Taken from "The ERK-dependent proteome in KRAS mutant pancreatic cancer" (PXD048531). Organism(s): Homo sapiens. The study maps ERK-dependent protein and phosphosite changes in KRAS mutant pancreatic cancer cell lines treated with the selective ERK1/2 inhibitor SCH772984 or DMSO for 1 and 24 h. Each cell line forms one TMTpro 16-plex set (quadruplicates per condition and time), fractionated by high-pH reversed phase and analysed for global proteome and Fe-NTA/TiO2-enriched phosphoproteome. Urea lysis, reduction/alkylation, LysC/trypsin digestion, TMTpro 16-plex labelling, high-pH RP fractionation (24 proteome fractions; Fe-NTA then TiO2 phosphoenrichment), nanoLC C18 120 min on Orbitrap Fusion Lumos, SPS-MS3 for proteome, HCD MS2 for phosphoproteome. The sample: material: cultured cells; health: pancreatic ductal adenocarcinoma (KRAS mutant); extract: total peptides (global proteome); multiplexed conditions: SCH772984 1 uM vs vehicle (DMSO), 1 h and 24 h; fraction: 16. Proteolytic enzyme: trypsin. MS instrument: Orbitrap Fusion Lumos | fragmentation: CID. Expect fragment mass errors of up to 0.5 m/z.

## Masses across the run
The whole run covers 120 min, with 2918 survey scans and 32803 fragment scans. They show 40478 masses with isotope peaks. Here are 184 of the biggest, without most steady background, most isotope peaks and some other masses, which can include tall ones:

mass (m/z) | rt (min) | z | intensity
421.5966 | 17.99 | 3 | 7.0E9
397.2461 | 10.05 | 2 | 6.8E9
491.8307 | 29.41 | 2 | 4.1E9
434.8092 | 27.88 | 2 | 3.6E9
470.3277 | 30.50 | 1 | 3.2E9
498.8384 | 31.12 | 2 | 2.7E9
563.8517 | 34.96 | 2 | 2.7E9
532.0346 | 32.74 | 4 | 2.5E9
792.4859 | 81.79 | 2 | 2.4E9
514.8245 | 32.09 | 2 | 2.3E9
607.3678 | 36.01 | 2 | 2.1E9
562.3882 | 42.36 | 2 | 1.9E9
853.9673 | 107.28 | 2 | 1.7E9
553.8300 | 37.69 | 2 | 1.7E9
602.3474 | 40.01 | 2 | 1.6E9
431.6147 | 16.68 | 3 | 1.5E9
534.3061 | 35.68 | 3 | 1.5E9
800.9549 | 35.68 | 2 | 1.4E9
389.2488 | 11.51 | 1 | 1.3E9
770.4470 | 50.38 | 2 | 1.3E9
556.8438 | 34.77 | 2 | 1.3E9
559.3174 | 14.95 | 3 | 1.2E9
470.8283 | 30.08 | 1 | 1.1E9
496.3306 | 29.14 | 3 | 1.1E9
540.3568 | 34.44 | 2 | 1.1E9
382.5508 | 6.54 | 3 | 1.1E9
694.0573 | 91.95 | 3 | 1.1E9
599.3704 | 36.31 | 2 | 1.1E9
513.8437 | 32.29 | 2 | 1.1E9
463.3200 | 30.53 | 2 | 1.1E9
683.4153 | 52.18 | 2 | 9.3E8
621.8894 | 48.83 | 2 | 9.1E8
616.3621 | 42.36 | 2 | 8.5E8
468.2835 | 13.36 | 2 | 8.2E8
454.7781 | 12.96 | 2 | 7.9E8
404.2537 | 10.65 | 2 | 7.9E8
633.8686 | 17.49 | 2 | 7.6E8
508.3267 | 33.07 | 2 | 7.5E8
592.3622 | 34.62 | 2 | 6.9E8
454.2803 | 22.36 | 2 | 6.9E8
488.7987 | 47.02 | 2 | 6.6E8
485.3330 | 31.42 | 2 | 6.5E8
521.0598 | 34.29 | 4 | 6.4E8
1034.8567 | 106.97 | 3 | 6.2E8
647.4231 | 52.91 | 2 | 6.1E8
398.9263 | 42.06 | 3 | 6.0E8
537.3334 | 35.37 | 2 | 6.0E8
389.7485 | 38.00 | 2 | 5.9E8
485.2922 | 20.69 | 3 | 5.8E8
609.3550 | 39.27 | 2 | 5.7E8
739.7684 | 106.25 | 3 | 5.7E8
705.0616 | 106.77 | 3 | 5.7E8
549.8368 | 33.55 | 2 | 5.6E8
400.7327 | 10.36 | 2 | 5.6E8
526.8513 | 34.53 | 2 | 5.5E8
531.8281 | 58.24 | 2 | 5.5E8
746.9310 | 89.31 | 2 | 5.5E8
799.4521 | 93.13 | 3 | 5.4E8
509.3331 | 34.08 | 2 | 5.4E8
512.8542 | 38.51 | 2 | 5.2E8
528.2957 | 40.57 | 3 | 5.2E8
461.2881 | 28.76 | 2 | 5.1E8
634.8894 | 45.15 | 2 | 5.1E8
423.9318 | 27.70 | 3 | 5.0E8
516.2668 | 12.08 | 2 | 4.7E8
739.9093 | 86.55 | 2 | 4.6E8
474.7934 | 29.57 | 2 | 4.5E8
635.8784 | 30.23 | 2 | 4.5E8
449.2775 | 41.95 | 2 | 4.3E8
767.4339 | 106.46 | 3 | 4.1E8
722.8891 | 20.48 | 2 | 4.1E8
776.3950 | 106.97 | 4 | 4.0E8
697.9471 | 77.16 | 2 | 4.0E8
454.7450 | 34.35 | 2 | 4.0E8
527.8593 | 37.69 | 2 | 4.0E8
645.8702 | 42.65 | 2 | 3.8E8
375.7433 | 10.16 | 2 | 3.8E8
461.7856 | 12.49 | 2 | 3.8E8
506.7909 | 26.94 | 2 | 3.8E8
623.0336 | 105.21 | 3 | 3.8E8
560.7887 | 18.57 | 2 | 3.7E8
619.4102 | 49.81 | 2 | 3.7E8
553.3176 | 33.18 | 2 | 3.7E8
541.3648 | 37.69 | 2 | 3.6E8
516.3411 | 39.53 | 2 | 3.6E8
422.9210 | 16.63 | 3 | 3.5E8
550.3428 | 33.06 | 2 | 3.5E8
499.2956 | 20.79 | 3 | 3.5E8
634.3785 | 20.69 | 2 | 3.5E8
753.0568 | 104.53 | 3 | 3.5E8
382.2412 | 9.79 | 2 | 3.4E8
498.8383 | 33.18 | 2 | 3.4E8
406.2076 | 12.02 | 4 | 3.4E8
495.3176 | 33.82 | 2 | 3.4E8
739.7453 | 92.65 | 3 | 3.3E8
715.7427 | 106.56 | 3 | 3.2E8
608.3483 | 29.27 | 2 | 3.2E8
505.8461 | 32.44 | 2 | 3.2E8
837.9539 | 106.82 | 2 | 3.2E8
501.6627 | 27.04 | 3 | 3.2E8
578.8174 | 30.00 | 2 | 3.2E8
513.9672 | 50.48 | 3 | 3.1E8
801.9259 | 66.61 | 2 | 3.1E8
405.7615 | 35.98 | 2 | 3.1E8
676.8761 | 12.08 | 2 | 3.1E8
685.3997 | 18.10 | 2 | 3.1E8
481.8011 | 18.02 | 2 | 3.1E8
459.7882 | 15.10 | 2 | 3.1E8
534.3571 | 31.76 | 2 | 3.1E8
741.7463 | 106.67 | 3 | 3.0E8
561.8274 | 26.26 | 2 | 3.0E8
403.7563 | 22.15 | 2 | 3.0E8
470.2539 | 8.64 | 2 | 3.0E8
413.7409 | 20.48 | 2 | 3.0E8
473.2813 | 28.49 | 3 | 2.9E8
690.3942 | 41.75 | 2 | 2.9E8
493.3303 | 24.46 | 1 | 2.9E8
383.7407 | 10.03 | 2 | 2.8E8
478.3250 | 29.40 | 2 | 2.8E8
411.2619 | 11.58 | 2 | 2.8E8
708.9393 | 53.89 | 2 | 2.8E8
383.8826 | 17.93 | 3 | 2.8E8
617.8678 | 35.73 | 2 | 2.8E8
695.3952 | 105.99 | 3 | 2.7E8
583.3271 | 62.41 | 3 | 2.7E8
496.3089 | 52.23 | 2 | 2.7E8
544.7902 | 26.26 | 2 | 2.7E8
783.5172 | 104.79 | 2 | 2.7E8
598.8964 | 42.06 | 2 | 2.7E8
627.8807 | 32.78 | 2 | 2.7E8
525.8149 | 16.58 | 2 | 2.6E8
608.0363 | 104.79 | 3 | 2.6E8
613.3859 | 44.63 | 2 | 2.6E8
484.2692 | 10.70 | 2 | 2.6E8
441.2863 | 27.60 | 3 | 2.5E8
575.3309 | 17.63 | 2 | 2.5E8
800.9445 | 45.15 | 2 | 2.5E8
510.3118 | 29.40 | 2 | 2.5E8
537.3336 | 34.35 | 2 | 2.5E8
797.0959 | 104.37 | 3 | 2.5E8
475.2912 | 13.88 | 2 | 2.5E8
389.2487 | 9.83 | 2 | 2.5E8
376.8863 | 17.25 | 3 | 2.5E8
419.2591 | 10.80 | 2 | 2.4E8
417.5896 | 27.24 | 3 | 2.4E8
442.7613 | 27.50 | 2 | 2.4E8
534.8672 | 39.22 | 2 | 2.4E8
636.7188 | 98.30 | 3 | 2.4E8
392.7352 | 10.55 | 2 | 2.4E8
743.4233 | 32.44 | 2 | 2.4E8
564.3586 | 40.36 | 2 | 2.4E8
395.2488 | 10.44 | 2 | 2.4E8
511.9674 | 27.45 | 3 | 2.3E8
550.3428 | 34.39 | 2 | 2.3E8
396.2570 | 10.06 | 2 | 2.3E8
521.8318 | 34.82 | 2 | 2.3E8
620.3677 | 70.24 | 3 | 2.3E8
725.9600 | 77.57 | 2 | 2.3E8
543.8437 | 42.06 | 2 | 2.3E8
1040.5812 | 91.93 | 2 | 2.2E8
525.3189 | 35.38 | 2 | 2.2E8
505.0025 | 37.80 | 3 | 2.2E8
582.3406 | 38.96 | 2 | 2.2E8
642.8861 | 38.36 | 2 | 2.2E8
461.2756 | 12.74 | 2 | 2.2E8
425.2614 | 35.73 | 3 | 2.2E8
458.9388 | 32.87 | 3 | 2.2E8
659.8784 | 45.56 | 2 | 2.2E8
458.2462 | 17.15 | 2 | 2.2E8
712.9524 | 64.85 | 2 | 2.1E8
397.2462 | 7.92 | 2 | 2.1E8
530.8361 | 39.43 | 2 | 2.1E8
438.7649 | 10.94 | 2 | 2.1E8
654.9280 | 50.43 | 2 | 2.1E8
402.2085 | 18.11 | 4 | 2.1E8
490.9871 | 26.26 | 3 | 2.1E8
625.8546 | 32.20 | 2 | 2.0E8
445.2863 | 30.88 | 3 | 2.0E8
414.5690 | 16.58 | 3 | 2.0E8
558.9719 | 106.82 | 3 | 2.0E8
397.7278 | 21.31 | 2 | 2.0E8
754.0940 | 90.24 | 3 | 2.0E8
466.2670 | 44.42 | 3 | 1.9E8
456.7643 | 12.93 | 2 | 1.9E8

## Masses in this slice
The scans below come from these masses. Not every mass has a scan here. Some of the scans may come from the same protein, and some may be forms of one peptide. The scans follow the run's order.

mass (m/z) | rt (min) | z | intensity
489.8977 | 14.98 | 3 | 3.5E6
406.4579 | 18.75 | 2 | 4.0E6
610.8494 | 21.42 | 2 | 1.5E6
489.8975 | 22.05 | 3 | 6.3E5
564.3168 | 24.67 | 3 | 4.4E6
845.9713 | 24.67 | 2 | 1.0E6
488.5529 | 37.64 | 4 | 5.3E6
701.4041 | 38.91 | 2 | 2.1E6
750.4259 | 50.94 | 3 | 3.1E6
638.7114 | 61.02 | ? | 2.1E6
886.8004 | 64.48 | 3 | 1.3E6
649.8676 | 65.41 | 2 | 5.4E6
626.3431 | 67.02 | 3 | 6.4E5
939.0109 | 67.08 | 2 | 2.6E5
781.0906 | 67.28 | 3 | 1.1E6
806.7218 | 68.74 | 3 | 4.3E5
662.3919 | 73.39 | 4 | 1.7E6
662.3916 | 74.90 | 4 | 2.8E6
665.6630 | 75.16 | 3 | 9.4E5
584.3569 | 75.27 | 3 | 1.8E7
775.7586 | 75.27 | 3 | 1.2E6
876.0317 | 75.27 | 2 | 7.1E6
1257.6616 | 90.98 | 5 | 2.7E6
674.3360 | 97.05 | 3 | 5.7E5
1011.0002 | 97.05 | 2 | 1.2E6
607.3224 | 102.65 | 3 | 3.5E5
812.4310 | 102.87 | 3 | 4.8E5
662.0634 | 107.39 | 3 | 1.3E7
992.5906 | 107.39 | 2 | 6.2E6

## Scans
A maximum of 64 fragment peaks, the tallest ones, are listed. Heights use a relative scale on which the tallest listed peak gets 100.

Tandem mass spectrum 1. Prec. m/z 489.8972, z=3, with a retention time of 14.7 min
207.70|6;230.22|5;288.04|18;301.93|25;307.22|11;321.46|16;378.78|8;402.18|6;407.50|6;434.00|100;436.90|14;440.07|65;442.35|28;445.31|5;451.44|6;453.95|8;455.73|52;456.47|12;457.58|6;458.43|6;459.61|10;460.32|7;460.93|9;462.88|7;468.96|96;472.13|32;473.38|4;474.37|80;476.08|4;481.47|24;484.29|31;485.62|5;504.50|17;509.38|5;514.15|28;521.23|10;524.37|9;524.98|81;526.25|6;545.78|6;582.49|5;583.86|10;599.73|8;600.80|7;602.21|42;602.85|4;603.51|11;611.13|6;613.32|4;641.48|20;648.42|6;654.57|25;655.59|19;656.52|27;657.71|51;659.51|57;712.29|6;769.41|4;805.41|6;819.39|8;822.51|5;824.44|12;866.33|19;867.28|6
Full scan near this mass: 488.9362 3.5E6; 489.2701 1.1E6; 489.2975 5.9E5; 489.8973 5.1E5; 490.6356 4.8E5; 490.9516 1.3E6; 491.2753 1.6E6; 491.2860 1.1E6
Proposed peptides: {"(tmtpro)-HC(cam)PGGEGM(ox)FR": "high, 95%"}
Peak assignments: 301.93 = b2++ | 378.78 = b4++ | 434.00 = y8++ | 442.35 = b1 | 468.96 = y3 | 472.13 = b6++ | 514.15 = y9++ | 526.25 = y4 | 602.21 = b2 | 712.29 = y6 | 769.41 = y7 | 866.33 = y8 | 867.28 = y8 M+1

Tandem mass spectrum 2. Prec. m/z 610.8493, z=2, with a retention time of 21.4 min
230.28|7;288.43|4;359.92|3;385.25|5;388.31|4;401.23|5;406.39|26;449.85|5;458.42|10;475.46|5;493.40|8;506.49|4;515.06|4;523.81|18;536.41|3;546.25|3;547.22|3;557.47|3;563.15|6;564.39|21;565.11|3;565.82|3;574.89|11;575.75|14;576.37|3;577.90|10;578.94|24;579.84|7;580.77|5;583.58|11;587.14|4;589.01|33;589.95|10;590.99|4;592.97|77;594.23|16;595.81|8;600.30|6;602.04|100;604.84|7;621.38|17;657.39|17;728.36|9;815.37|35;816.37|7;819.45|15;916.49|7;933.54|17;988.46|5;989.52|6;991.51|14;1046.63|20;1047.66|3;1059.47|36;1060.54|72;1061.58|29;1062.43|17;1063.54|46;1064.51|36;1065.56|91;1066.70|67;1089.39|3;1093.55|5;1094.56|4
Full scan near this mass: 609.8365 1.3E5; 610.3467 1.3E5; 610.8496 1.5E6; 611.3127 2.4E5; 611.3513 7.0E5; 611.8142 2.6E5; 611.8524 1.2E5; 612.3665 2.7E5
Proposed peptides: {"(tmtpro)-TSAGPTNLR": "very high, 99%"}
Peak assignments: 385.25 = y3-NH3 | 406.39 = b1 | 475.46 = b2-H2O | 493.40 = b2 | 536.41 = a3 | 564.39 = b3 | 600.30 = y5 | 602.04 = parent-H2O++ | 621.38 = b4 | 657.39 = y6 | 728.36 = y7 | 815.37 = y8 | 816.37 = y8 M+1 | 819.45 = b6 | 916.49 = b7-NH3 | 933.54 = b7 | 1046.63 = b8 | 1047.66 = b8 M+1

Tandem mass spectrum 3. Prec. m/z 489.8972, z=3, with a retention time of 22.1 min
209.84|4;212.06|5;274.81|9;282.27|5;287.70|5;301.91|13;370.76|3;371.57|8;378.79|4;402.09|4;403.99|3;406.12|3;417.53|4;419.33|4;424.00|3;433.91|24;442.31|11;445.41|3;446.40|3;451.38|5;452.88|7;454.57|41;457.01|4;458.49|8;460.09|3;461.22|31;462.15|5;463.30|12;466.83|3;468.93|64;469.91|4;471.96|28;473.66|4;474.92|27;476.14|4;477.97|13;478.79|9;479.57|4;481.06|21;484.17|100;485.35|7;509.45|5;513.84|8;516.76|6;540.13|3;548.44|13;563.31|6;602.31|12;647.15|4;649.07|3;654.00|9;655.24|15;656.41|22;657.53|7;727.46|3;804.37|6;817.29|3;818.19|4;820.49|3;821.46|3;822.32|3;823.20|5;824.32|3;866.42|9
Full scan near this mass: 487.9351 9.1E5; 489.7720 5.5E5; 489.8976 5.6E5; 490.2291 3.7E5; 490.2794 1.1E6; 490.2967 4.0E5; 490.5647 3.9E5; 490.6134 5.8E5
The same precursor as scan 1, but 7 min later. Shared peaks include that scan's b1, b2, b2++, b6++, y8, y8++ and y9++.
Proposed peptides: {"(tmtpro)-HC(cam)PGGEGM(ox)FR": "high, 90%"}
Peak assignments: 301.91 = b2++ | 433.91 = y8++ | 442.31 = b1 | 471.96 = b6++ | 484.17 = parent-H2O+++ | 513.84 = y9++ | 602.31 = b2 | 655.24 = y5 | 866.42 = y8

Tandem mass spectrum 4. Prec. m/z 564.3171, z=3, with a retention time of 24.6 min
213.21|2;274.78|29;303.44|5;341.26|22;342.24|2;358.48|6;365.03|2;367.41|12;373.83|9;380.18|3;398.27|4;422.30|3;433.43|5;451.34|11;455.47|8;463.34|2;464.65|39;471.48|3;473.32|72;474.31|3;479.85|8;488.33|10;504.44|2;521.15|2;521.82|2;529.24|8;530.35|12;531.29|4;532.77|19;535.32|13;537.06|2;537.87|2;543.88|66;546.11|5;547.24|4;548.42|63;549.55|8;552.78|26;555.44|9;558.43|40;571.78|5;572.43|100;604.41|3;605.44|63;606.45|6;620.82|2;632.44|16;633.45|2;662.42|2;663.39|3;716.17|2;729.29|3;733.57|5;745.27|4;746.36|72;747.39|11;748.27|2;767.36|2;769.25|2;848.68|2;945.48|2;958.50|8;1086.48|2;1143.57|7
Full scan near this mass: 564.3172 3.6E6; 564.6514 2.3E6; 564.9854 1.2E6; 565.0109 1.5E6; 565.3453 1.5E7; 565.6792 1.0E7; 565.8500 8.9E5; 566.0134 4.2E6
Proposed peptides: {"(tmtpro)-QAQNPDQGPK(tmtpro)": "very high, 99%"}
Peak assignments: 274.78 = y2++ | 303.44 = y3++ | 367.41 = y4++ | 373.83 = b4++ | 422.30 = b5++ | 451.34 = y1 | 473.32 = y6++ | 479.85 = b6++ | 530.35 = y7++ or y2-H2O | 543.88 = b7++ | 548.42 = y2 | 549.55 = y2 M+1 | 558.43 = parent-H2O+++ | 572.43 = b8++ | 604.41 = a3 | 605.44 = y3 | 606.45 = y3 M+1 | 632.44 = b3 | 633.45 = b3 M+1 | 733.57 = y4 | 746.36 = b4 | 747.39 = b4 M+1 | 945.48 = y6 | 958.50 = b6 | 1086.48 = b7 | 1143.57 = b8

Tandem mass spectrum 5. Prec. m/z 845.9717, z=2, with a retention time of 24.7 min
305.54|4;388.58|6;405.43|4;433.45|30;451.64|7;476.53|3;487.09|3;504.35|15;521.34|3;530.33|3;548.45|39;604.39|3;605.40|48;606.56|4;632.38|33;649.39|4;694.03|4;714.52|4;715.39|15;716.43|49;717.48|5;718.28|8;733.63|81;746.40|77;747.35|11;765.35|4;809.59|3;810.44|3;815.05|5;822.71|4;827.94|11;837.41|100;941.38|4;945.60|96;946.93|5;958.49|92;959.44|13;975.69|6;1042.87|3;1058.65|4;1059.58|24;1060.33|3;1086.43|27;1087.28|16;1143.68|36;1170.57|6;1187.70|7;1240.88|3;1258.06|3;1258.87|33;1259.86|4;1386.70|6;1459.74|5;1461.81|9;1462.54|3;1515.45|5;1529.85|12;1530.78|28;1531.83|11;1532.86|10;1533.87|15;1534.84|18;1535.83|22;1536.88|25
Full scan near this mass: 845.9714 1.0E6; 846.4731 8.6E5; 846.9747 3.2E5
Same neutral mass as scan 4, in a different charge state and at about the same time. The peaks in common include that scan's b3, b4, b6, b8, y2, y3, y4 and y6.
Proposed peptides: {"(tmtpro)-QAQNPDQGPK(tmtpro)": "very high, 99%"}
Peak assignments: 405.43 = a1 | 433.45 = b1 or y1-H2O | 504.35 = b2 | 521.34 = y7-H2O++ | 548.45 = y2 | 604.39 = a3 | 605.40 = y3 | 606.56 = y3 M+1 | 632.38 = b3 | 715.39 = y4-H2O | 716.43 = y4-NH3 | 717.48 = y4-NH3 M+1 | 733.63 = y4 | 746.40 = b4 | 747.35 = b4 M+1 | 837.41 = parent-H2O++ | 945.60 = y6 | 958.49 = b6 | 959.44 = b6 M+1 | 1058.65 = a7 | 1059.58 = y7 | 1143.68 = b8 | 1170.57 = y8-NH3 | 1187.70 = y8 | 1258.87 = y9 | 1259.86 = y9 M+1

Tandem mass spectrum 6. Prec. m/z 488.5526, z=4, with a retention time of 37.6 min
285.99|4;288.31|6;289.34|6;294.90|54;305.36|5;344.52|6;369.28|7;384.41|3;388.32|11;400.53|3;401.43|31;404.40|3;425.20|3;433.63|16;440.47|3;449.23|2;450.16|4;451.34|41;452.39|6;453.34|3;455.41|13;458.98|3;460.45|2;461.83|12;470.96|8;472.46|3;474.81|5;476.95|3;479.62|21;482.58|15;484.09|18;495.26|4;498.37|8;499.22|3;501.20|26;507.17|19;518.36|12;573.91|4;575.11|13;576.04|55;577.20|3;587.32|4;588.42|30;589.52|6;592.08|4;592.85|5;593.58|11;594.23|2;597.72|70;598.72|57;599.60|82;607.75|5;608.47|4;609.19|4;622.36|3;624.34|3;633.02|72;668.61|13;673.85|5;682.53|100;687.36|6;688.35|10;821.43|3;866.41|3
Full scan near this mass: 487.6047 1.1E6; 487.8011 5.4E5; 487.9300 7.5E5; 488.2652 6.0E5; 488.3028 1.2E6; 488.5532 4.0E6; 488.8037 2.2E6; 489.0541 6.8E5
Proposed peptides: {"(tmtpro)-K(tmtpro)QGLDNVHK(tmtpro)": "very high, 99%"}
Peak assignments: 294.90 = y2++ | 401.43 = y4++ | 433.63 = b2++ | 451.34 = y1 | 452.39 = y1 M+1 | 461.83 = b3++ | 484.09 = parent-H2O++++ | 501.20 = b8+++ | 518.36 = b4++ | 576.04 = b5++ | 588.42 = y2 | 589.52 = y2 M+1 | 633.02 = b6++ | 682.53 = b7++ | 687.36 = y3

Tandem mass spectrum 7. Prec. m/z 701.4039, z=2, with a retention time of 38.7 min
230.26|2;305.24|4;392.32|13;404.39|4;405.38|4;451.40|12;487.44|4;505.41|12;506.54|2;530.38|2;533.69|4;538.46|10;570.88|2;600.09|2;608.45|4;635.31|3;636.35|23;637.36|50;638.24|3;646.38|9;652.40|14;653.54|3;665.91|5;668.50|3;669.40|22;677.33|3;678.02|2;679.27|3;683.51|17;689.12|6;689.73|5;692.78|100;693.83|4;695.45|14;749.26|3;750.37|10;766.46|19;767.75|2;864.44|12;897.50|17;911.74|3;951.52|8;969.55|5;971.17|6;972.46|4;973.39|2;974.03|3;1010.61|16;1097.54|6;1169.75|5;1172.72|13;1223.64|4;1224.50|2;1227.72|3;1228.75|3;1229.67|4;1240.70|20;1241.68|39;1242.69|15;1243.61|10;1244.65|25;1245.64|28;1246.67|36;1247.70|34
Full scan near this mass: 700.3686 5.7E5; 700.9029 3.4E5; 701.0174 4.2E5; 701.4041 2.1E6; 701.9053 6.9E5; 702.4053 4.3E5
Proposed peptides: {"(tmtpro)-SLMNNSK(tmtpro)": "very high, 99%"}
Peak assignments: 392.32 = b1 | 451.40 = y1 | 487.44 = b2-H2O | 505.41 = b2 | 506.54 = b2 M+1 | 538.46 = y2 | 608.45 = a3 | 635.31 = y3-NH3 | 636.35 = b3 | 652.40 = y3 | 653.54 = y3 M+1 | 692.78 = parent-H2O++ | 750.37 = b4 | 766.46 = y4 | 864.44 = b5 | 897.50 = y5 | 951.52 = b6 | 1010.61 = y6

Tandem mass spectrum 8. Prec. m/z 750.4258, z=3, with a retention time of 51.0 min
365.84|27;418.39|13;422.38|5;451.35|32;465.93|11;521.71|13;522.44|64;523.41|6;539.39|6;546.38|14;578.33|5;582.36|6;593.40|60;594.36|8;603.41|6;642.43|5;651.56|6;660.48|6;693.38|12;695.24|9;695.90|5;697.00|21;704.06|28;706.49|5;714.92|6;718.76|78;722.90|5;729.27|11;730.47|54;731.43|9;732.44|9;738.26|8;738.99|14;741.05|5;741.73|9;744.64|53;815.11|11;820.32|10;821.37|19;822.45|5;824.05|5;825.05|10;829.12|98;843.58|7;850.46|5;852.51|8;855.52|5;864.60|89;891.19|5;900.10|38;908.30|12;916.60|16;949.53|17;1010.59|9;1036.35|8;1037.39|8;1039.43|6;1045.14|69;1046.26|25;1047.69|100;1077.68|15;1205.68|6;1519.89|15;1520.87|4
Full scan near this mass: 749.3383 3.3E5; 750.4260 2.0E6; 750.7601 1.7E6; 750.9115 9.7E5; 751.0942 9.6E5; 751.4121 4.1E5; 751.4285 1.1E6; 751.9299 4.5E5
Proposed peptides: {"(tmtpro)-LQFQQQQNSIHAAK(tmtpro)": "very high, 99%"}
Peak assignments: 365.84 = y4++ | 418.39 = b1 | 422.38 = y5++ | 451.35 = y1 | 465.93 = y6++ | 522.44 = y2 | 523.41 = y2 M+1 | 546.38 = b2 | 593.40 = y3 | 603.41 = b7++ | 660.48 = b8++ | 693.38 = b3 | 704.06 = b9++ | 714.92 = y10++ | 730.47 = y4 | 731.43 = y4 M+1 | 744.64 = parent-H2O+++ | 820.32 = b11-H2O++ or b11-NH3++ | 821.37 = b4 | 822.45 = b4 M+1 | 829.12 = b11++ | 843.58 = y5 | 852.51 = y12++ | 855.52 = b12-H2O++ | 864.60 = b12++ | 891.19 = b13-H2O++ | 900.10 = b13++ | 916.60 = y13++ | 949.53 = b5 | 1077.68 = b6 | 1205.68 = b7 | 1519.89 = b10 | 1520.87 = b10 M+1

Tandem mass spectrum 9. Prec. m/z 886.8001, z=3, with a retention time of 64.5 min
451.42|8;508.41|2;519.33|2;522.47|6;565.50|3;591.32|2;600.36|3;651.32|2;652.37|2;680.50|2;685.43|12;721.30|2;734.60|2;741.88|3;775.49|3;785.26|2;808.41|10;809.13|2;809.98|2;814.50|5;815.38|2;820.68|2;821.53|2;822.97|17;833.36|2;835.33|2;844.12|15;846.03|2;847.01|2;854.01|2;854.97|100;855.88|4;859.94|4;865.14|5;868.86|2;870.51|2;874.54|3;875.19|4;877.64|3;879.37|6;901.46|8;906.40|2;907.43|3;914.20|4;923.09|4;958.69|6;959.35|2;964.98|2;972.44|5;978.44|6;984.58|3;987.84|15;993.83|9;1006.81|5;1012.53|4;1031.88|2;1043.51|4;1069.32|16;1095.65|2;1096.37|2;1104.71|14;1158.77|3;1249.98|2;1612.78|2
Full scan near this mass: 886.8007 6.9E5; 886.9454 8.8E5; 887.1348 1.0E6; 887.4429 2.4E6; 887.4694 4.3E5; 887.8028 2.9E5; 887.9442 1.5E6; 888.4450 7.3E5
Proposed peptides: {"(tmtpro)-VDQSLHTNTSLDAASEYAK(tmtpro)": "very high, 99%"}
Peak assignments: 519.33 = b2 | 600.36 = b8++ | 685.43 = y3 | 808.41 = b12++ | 814.50 = y4 | 815.38 = y4 M+1 | 844.12 = b13++ | 901.46 = y5 | 923.09 = b15++ | 972.44 = y6 | 984.58 = b6 | 987.84 = b16++ | 1006.81 = y16++ | 1043.51 = y7 | 1069.32 = b17++ | 1104.71 = b18++ | 1158.77 = y8

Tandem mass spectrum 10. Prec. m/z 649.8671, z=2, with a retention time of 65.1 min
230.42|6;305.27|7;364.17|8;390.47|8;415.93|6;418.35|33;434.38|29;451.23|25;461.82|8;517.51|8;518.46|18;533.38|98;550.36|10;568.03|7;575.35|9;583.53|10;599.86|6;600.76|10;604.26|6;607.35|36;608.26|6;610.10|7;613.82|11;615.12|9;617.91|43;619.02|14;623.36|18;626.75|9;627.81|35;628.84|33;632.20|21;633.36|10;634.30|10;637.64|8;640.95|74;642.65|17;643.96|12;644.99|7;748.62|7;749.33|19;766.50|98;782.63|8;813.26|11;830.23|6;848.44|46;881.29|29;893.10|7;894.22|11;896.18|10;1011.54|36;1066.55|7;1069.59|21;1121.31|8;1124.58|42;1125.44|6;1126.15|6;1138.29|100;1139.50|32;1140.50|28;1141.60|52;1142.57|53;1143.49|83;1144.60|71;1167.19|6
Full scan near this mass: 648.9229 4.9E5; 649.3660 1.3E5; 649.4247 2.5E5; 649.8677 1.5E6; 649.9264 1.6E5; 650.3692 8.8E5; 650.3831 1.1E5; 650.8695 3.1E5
Proposed peptides: {"(tmtpro)-LDDTVYLR": "very high, 98%"}
Peak assignments: 418.35 = b1 | 451.23 = y3 | 533.38 = b2 | 550.36 = y4 | 634.30 = y5-NH3 | 640.95 = parent-H2O++ | 749.33 = b4 | 766.50 = y6 | 848.44 = b5 | 881.29 = y7 | 1011.54 = b6 | 1124.58 = b7 | 1125.44 = b7 M+1

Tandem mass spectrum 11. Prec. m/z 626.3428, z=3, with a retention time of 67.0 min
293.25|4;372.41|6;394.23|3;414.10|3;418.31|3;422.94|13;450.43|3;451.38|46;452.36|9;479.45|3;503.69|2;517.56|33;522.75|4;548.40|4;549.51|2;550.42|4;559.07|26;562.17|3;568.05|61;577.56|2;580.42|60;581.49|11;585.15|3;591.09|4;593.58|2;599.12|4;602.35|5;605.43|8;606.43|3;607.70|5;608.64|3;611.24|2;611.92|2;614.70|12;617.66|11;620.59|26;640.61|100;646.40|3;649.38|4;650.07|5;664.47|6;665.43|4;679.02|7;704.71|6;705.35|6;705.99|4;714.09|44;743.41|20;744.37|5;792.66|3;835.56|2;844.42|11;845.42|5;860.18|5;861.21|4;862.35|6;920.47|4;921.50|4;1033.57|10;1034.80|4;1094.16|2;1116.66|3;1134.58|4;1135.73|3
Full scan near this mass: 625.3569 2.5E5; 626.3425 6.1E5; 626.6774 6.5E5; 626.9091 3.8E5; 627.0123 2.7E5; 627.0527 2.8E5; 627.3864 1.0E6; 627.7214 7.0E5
Proposed peptides: {"(tmtpro)-LN(deam)DGSQITYEK(tmtpro)": "high, 90%"}
Peak assignments: 418.31 = b1 | 422.94 = y4++ | 451.38 = y1 | 452.36 = y1 M+1 | 479.45 = y5++ | 517.56 = b7++ | 559.07 = b8-H2O++ | 568.05 = b8++ | 580.42 = y2 | 581.49 = y2 M+1 | 620.59 = parent-H2O+++ | 640.61 = b9-H2O++ | 649.38 = b9++ | 705.35 = b4 | 714.09 = b10++ | 743.41 = y3 | 744.37 = y3 M+1 | 844.42 = y4 | 845.42 = y4 M+1 | 920.47 = b6 | 1033.57 = b7 | 1134.58 = b8 | 1135.73 = b8 M+1

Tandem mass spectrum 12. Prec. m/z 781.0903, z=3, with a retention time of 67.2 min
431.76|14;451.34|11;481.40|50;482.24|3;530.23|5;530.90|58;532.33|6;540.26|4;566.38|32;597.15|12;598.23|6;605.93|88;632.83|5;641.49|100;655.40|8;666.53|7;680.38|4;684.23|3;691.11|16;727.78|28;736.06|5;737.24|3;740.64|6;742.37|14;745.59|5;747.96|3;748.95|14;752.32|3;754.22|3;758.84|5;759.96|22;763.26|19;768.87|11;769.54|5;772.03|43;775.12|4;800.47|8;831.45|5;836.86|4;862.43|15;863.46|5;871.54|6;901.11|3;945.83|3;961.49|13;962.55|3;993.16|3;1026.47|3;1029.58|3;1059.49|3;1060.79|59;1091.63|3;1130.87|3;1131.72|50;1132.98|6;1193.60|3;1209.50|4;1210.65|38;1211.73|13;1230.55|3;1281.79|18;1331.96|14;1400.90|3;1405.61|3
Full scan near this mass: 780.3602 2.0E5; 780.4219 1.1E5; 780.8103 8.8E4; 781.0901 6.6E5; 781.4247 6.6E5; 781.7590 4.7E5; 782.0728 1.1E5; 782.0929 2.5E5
Proposed peptides: {"(tmtpro)-LSEEVVVAPNQESGM(ox)K(tmtpro)": "very high, 99%"}
Peak assignments: 431.76 = b5++ | 451.34 = y1 | 481.40 = b6++ | 530.90 = b7++ | 566.38 = b8++ | 597.15 = y8-H2O++ or y8-NH3++ | 605.93 = y8++ | 641.49 = y9++ | 655.40 = y3 | 691.11 = y10++ | 736.06 = b11++ | 740.64 = y11++ | 742.37 = y4 | 763.26 = b4 | 800.47 = b12++ | 862.43 = b5 | 863.46 = b5 M+1 | 871.54 = y5 | 961.49 = b6 | 1060.79 = b7 | 1131.72 = b8 | 1210.65 = y8 | 1211.73 = y8 M+1 | 1281.79 = y9

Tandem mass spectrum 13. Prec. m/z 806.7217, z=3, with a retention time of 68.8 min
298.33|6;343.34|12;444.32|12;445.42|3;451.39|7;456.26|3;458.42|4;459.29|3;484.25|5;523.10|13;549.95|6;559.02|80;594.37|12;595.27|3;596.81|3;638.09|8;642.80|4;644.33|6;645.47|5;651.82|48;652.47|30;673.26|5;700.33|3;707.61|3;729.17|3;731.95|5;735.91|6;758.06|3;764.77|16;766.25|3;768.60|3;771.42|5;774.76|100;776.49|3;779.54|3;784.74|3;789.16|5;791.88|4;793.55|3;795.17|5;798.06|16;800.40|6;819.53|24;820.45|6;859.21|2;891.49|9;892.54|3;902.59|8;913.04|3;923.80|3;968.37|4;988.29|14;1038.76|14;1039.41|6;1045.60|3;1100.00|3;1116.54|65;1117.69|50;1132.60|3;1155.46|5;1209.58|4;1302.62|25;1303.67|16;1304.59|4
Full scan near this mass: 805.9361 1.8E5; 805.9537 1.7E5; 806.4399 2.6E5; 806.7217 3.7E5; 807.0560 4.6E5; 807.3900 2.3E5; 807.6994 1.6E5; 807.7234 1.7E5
Proposed peptides: {"(tmtpro)-GTMPQPEAWPGASC(cam)AETPAR": "high, 90%"}
Peak assignments: 343.34 = y3 | 444.32 = y4 | 445.42 = y4 M+1 | 559.02 = y11++ | 594.37 = b3 | 595.27 = b3 M+1 | 644.33 = y6 | 651.82 = y12++ | 764.77 = b12++ | 800.40 = y15++ | 819.53 = b5 | 820.45 = b5 M+1 | 891.49 = y8 | 892.54 = y8 M+1 | 913.04 = y17++ | 988.29 = b16++ | 1038.76 = b17++ | 1045.60 = b7 | 1116.54 = y11 | 1117.69 = y11 M+1 | 1302.62 = y12 or b9

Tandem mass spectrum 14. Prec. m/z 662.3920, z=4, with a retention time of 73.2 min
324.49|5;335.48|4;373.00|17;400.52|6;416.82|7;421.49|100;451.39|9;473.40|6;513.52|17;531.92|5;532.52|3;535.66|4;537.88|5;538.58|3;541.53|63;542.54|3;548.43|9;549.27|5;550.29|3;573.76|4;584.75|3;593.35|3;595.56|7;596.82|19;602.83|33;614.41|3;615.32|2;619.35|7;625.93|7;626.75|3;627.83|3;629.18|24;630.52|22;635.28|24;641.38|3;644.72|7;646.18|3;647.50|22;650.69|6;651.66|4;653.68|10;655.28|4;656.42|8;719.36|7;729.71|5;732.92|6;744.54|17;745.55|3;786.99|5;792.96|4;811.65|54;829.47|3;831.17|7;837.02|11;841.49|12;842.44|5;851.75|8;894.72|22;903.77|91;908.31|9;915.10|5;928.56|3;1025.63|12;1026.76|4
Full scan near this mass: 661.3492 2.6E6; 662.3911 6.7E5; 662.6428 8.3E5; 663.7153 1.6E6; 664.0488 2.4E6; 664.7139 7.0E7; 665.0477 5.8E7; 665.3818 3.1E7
Proposed peptides: {"(tmtpro)-LNHYLEDK(tmtpro)PSPPPVK(tmtpro)": "very high, 99%"}
Peak assignments: 373.00 = y4++ | 421.49 = y5++ | 451.39 = y1 | 513.52 = y7++ | 541.53 = b8+++ | 602.83 = b10+++ | 630.52 = y3-NH3 | 635.28 = b11+++ | 647.50 = y3 | 729.71 = y8++ | 744.54 = y4 | 745.55 = y4 M+1 | 786.99 = y9++ | 811.65 = b8++ | 841.49 = y5 | 842.44 = y5 M+1 | 851.75 = y10++ | 894.72 = b10-H2O++ | 903.77 = b10++ | 908.31 = y11++ | 1025.63 = y7 | 1026.76 = y7 M+1

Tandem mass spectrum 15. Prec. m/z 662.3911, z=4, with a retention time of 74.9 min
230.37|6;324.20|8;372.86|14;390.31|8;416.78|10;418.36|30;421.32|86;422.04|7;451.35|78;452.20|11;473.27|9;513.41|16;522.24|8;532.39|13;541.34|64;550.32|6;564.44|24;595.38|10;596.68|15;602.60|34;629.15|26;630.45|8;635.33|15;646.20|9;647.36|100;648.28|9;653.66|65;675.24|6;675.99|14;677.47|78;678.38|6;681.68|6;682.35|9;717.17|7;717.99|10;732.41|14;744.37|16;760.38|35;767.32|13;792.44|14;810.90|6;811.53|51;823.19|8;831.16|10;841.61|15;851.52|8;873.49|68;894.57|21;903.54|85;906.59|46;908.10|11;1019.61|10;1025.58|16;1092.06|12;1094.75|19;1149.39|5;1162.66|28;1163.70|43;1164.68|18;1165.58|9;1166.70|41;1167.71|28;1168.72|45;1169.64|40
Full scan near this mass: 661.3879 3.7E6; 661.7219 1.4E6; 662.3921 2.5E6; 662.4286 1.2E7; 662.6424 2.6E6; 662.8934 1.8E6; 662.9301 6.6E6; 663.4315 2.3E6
Same precursor as scan 14, but 2 min later. The peaks in common include scan 14's y3, y4, y4++, y5, y5++, y7, y7++ and y11++.
Proposed peptides: {"(tmtpro)-LNHYLEDK(tmtpro)PSPPPVK(tmtpro)": "very high, 99%"}
Peak assignments: 324.20 = y3++ | 372.86 = y4++ | 390.31 = a1 | 416.78 = b4++ | 418.36 = b1 | 421.32 = y5++ | 451.35 = y1 | 452.20 = y1 M+1 | 473.27 = b5++ | 513.41 = y7++ | 532.39 = b2 or y2-H2O | 541.34 = b8+++ | 550.32 = y2 | 595.38 = b7++ | 630.45 = y3-NH3 | 635.33 = b11+++ | 647.36 = y3 | 648.28 = y3 M+1 | 744.37 = y4 | 811.53 = b8++ | 841.61 = y5 | 894.57 = b10-H2O++ | 903.54 = b10++ | 908.10 = y11++ | 1025.58 = y7

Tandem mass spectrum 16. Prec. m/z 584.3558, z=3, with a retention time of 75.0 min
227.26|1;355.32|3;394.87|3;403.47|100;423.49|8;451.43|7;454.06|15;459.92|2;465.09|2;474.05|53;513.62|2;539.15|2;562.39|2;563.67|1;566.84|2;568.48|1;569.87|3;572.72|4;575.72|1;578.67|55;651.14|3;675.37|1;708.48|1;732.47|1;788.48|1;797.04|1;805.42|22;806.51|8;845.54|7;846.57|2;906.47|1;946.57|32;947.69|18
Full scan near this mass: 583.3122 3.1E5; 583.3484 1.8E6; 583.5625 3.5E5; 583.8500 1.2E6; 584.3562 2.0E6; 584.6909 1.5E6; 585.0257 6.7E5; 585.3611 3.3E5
Proposed peptides: {"(tmtpro)-ISGLGLTPEQK(tmtpro)": "very high, 99%"}
Peak assignments: 403.47 = y4++ | 423.49 = b6++ | 451.43 = y1 | 454.06 = y5++ | 474.05 = b7++ | 578.67 = parent-H2O+++ | 651.14 = b10++ | 732.47 = b5 | 805.42 = y4 | 806.51 = y4 M+1 | 845.54 = b6 | 846.57 = b6 M+1 | 946.57 = b7 | 947.69 = b7 M+1

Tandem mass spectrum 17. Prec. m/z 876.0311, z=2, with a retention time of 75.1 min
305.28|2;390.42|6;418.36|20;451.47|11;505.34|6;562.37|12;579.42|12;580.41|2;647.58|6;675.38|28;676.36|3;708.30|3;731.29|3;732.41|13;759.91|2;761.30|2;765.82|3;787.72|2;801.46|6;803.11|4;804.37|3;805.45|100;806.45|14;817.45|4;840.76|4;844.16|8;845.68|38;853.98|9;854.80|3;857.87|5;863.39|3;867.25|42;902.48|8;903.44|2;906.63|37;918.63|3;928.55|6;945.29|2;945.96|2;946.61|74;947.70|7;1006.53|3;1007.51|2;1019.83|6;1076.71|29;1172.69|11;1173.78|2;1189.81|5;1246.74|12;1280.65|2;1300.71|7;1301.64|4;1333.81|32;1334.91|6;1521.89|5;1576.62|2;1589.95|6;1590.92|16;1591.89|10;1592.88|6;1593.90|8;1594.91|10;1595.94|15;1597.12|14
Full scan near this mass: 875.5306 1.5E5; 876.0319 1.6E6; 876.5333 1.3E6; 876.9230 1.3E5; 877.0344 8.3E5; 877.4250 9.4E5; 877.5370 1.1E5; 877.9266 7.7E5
Same neutral mass as scan 16, at another charge and at about the same time. Recurring here: that scan's b5, b6, b7, y1 and y4.
Proposed peptides: {"(tmtpro)-ISGLGLTPEQK(tmtpro)": "very high, 99%"}
Peak assignments: 390.42 = a1 | 418.36 = b1 | 451.47 = y1 | 505.34 = b2 | 562.37 = b3 | 579.42 = y2 | 580.41 = y2 M+1 | 647.58 = a4 | 675.38 = b4 | 676.36 = b4 M+1 | 708.30 = y3 | 732.41 = b5 | 805.45 = y4 | 806.45 = y4 M+1 | 845.68 = b6 | 867.25 = parent-H2O++ | 906.63 = y5 | 918.63 = a7 | 928.55 = b7-H2O | 946.61 = b7 | 947.70 = b7 M+1 | 1076.71 = y7 | 1172.69 = b9 | 1173.78 = b9 M+1 | 1189.81 = y8 | 1246.74 = y9 | 1300.71 = b10 | 1301.64 = b10 M+1 | 1333.81 = y10 | 1334.91 = y10 M+1

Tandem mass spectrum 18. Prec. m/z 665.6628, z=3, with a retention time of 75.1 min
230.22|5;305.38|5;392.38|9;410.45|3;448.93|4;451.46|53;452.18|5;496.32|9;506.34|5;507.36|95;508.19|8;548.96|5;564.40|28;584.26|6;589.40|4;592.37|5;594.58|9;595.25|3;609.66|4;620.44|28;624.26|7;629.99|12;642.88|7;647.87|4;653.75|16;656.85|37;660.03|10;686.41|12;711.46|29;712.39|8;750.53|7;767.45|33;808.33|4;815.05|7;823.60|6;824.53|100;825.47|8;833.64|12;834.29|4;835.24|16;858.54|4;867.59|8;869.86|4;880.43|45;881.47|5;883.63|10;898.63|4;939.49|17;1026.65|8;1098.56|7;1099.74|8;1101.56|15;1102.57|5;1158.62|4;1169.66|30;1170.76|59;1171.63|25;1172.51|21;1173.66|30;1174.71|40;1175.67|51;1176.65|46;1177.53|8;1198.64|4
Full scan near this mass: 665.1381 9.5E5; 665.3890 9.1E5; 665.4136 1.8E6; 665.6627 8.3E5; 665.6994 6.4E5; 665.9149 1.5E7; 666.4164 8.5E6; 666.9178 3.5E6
Proposed peptides: {"(tmtpro)-C(cam)FVTTNC(cam)ALQFSSR": "high, 90%"}
Peak assignments: 496.32 = y4 | 584.26 = a2 | 592.37 = y10++ | 594.58 = b7++ | 624.26 = y5 | 629.99 = b8++ | 642.88 = y11++ | 660.03 = parent-H2O+++ | 686.41 = b9++ | 711.46 = b3 | 712.39 = b3 M+1 | 750.53 = b10++ | 808.33 = y7 | 815.05 = b11-H2O++ | 858.54 = b12-H2O++ | 867.59 = b12++

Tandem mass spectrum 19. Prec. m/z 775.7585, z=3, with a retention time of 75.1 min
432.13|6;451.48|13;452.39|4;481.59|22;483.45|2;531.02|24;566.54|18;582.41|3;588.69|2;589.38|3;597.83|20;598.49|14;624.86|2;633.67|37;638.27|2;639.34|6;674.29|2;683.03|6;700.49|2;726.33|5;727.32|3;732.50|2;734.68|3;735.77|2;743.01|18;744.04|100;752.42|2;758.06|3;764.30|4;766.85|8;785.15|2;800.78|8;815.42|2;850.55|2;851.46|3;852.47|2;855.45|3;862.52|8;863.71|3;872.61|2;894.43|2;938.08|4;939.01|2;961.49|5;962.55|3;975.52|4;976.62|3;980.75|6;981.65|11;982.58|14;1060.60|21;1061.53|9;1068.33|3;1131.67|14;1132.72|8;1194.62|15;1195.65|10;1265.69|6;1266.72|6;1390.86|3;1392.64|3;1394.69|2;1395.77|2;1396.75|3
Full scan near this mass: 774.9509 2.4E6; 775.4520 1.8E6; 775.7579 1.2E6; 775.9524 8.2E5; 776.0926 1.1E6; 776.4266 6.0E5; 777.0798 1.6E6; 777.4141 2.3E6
Compared with scan 12, this peptide measures about 16.00 Da lighter. The peaks in common include scan 12's b5, b6, b6++, b7, b7++, b8, b8++ and y1. Moved by the same mass, divided by the ion's charge: that scan's y3 to 639.34, y4 to 726.33, y5 to 855.45, y8 to 1194.62, y8++ to 597.83.
Proposed peptides: {"(tmtpro)-LSEEVVVAPNQESGMK(tmtpro)": "very high, 99%"}
Peak assignments: 451.48 = y1 | 452.39 = y1 M+1 | 481.59 = b6++ | 531.02 = b7++ | 566.54 = b8++ | 582.41 = y2 | 597.83 = y8++ | 633.67 = y9++ | 639.34 = y3 | 683.03 = y10++ | 726.33 = y4 | 727.32 = y4 M+1 | 732.50 = y11++ | 855.45 = y5 | 862.52 = b5 | 863.71 = b5 M+1 | 872.61 = b14++ | 938.08 = b15++ | 961.49 = b6 | 962.55 = b6 M+1 | 1060.60 = b7 | 1061.53 = b7 M+1 | 1131.67 = b8 | 1132.72 = b8 M+1 | 1194.62 = y8 | 1195.65 = y8 M+1 | 1265.69 = y9

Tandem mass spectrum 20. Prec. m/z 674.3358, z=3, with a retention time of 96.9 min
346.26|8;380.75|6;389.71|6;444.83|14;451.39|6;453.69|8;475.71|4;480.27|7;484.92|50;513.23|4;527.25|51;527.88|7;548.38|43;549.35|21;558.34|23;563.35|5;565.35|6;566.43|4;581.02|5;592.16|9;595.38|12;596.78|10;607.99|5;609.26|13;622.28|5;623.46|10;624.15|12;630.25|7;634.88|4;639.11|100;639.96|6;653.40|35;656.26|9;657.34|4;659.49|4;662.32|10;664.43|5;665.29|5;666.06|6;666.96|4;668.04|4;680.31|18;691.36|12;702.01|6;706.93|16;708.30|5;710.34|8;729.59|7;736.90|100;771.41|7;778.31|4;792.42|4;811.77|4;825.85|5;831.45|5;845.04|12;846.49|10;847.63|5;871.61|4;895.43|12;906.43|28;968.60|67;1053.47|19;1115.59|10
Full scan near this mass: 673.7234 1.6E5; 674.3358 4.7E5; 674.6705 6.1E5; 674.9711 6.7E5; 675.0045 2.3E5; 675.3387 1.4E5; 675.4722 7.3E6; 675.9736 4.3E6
Proposed peptides: {"(tmtpro)-N(deam)GDVSQFPYVEFTGR": "high, 90%"}
Peak assignments: 453.69 = b6++ | 480.27 = y4 | 484.92 = y8++ | 527.25 = b7++ | 558.34 = y9++ | 609.26 = y5 | 622.28 = y10++ | 666.06 = y11++ | 691.36 = b4 | 708.30 = y6 | 771.41 = b11++ | 778.31 = b5 | 845.04 = b12++ | 895.43 = b13++ | 906.43 = b6 | 968.60 = y8 | 1053.47 = b7 | 1115.59 = y9

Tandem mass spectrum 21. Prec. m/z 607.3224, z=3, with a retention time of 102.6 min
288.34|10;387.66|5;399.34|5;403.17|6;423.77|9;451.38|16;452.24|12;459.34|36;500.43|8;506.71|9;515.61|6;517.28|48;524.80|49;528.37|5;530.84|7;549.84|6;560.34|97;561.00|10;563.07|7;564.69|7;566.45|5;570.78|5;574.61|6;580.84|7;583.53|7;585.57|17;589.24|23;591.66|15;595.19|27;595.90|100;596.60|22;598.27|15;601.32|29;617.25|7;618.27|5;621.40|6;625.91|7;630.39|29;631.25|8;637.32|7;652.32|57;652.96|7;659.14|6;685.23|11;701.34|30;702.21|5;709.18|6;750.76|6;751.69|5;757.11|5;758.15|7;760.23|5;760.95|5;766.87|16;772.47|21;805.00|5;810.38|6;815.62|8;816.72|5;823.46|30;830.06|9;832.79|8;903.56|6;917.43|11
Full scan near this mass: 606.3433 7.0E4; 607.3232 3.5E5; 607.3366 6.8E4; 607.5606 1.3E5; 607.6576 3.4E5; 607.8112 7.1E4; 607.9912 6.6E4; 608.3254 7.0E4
Proposed peptides: {"(tmtpro)-SPELDAMAALNDIR": "very high, 99%"}
Peak assignments: 288.34 = y2 | 403.17 = y3 | 423.77 = b5++ | 459.34 = b6++ | 517.28 = y4 | 524.80 = b7++ | 560.34 = b8++ | 595.90 = b9++ | 630.39 = y5 | 631.25 = y5 M+1 | 652.32 = b10++ | 701.34 = y6 | 702.21 = y6 M+1 | 766.87 = b12++ | 772.47 = y7 | 823.46 = b13++ | 903.56 = y8 | 917.43 = b6

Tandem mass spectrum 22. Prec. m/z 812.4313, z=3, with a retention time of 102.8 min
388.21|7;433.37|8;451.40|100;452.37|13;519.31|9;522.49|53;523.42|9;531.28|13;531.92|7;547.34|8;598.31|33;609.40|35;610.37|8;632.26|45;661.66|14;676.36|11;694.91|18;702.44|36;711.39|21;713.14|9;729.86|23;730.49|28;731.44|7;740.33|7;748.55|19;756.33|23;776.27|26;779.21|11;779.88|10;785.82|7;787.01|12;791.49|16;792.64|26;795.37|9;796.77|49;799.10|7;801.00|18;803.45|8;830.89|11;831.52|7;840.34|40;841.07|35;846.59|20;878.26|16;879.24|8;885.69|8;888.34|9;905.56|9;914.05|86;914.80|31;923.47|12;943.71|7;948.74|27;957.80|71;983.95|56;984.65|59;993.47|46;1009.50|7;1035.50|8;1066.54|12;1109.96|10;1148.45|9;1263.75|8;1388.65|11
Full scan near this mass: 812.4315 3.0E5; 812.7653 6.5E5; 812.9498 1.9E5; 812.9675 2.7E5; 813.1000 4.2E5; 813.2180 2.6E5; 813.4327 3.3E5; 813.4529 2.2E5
Proposed peptides: {"(tmtpro)-QISSSDILDSAEEFSAK(tmtpro)": "very high, 99%"}
Peak assignments: 433.37 = b1 or y1-H2O | 451.40 = y1 | 452.37 = y1 M+1 | 522.49 = y2 | 523.42 = y2 M+1 | 609.40 = y3 | 610.37 = y3 M+1 | 632.26 = b9++ | 702.44 = b11-H2O++ or b4-H2O | 711.39 = b11++ | 748.55 = y11-H2O++ | 756.33 = y4 | 776.27 = b12++ | 831.52 = b13-H2O++ | 840.34 = b13++ | 885.69 = y5 | 914.05 = b14++ | 948.74 = b15-H2O++ | 957.80 = b15++ | 983.95 = b16-H2O++ | 993.47 = b16++ | 1035.50 = b7 | 1263.75 = b9

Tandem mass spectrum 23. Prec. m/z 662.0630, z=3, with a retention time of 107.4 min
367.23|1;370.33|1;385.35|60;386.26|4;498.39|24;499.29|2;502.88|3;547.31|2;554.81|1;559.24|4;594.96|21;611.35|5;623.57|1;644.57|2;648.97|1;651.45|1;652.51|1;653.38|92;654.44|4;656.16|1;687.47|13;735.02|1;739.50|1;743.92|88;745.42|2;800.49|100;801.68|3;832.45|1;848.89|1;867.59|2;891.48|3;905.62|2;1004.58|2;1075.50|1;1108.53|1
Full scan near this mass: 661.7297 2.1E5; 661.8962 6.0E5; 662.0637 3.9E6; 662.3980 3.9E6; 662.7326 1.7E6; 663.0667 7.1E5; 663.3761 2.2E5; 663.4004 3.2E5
Proposed peptides: {"(tmtpro)-EENTIILQQLLPLR": "very high, 99%"}
Peak assignments: 385.35 = y3 | 386.26 = y3 M+1 | 498.39 = y4 | 499.29 = y4 M+1 | 502.88 = b6++ | 559.24 = b7++ | 594.96 = y10-H2O++ | 611.35 = y5 | 687.47 = b9++ | 743.92 = b10++ | 800.49 = b11++ | 867.59 = y7 | 891.48 = b5 | 905.62 = b13++ | 1004.58 = b6

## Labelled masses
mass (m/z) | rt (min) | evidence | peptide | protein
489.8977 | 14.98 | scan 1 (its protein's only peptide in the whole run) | (tmtpro)-HC(cam)PGGEGM(ox)FR | WDR74 (rests on one peptide)
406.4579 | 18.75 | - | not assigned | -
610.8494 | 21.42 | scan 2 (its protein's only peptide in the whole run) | (tmtpro)-TSAGPTNLR | SOCS2 (rests on one peptide)
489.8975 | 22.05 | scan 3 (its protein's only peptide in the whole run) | (tmtpro)-HC(cam)PGGEGM(ox)FR | WDR74 (rests on one peptide)
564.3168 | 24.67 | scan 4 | (tmtpro)-QAQNPDQGPK(tmtpro) | NECAP2
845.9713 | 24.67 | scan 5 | (tmtpro)-QAQNPDQGPK(tmtpro) | NECAP2
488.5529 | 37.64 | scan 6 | (tmtpro)-K(tmtpro)QGLDNVHK(tmtpro) | KLC1
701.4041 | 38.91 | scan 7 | (tmtpro)-SLMNNSK(tmtpro) | ECPAS
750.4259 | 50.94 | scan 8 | (tmtpro)-LQFQQQQNSIHAAK(tmtpro) | ZC3H14
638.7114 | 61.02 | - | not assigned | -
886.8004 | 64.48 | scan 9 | (tmtpro)-VDQSLHTNTSLDAASEYAK(tmtpro) | NLN
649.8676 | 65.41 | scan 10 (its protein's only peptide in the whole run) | (tmtpro)-LDDTVYLR | FASTKD2 (rests on one peptide)
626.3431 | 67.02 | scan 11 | (tmtpro)-LN(deam)DGSQITYEK(tmtpro) | AIFM1
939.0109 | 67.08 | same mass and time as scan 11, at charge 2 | (tmtpro)-LN(deam)DGSQITYEK(tmtpro) | AIFM1
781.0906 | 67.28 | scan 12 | (tmtpro)-LSEEVVVAPNQESGM(ox)K(tmtpro) | ZC3H14
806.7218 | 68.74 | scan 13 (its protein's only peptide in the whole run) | (tmtpro)-GTMPQPEAWPGASC(cam)AETPAR | OTULIN (rests on one peptide)
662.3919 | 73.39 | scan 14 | (tmtpro)-LNHYLEDK(tmtpro)PSPPPVK(tmtpro) | EXOC8
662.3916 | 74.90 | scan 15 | (tmtpro)-LNHYLEDK(tmtpro)PSPPPVK(tmtpro) | EXOC8
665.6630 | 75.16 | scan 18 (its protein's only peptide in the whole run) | (tmtpro)-C(cam)FVTTNC(cam)ALQFSSR | DNAJC11 (rests on one peptide)
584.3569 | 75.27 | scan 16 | (tmtpro)-ISGLGLTPEQK(tmtpro) | AIFM1
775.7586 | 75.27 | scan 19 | (tmtpro)-LSEEVVVAPNQESGMK(tmtpro) | ZC3H14
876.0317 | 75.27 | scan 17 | (tmtpro)-ISGLGLTPEQK(tmtpro) | AIFM1
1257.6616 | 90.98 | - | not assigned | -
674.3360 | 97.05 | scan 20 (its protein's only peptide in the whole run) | (tmtpro)-N(deam)GDVSQFPYVEFTGR | TMEM106B (rests on one peptide)
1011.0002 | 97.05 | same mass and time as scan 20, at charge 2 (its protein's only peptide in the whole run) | (tmtpro)-N(deam)GDVSQFPYVEFTGR | TMEM106B (rests on one peptide)
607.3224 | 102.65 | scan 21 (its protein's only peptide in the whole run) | (tmtpro)-SPELDAMAALNDIR | CHN1 (rests on one peptide)
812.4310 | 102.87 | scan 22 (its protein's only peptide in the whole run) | (tmtpro)-QISSSDILDSAEEFSAK(tmtpro) | CEP192 (rests on one peptide)
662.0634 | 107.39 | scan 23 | (tmtpro)-EENTIILQQLLPLR | NLN
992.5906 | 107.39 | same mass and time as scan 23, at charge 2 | (tmtpro)-EENTIILQQLLPLR | NLN

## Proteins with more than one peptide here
- Scans 8, 12 and 19: 2 peptides of Zinc finger CCCH domain-containing protein 14 (ZC3H14, Q6PJT7). These scans cover residues 232-245 and 474-489 of its 736 residues.
- Scans 9 and 23: 2 peptides of Neurolysin, mitochondrial (NLN, Q9BYT8). These scans cover residues 274-287 and 584-602 of its 704 residues.
- Scans 11, 16 and 17: 2 peptides of Apoptosis-inducing factor 1, mitochondrial (AIFM1, O95831). These scans cover residues 99-109 and 245-255 of its 613 residues.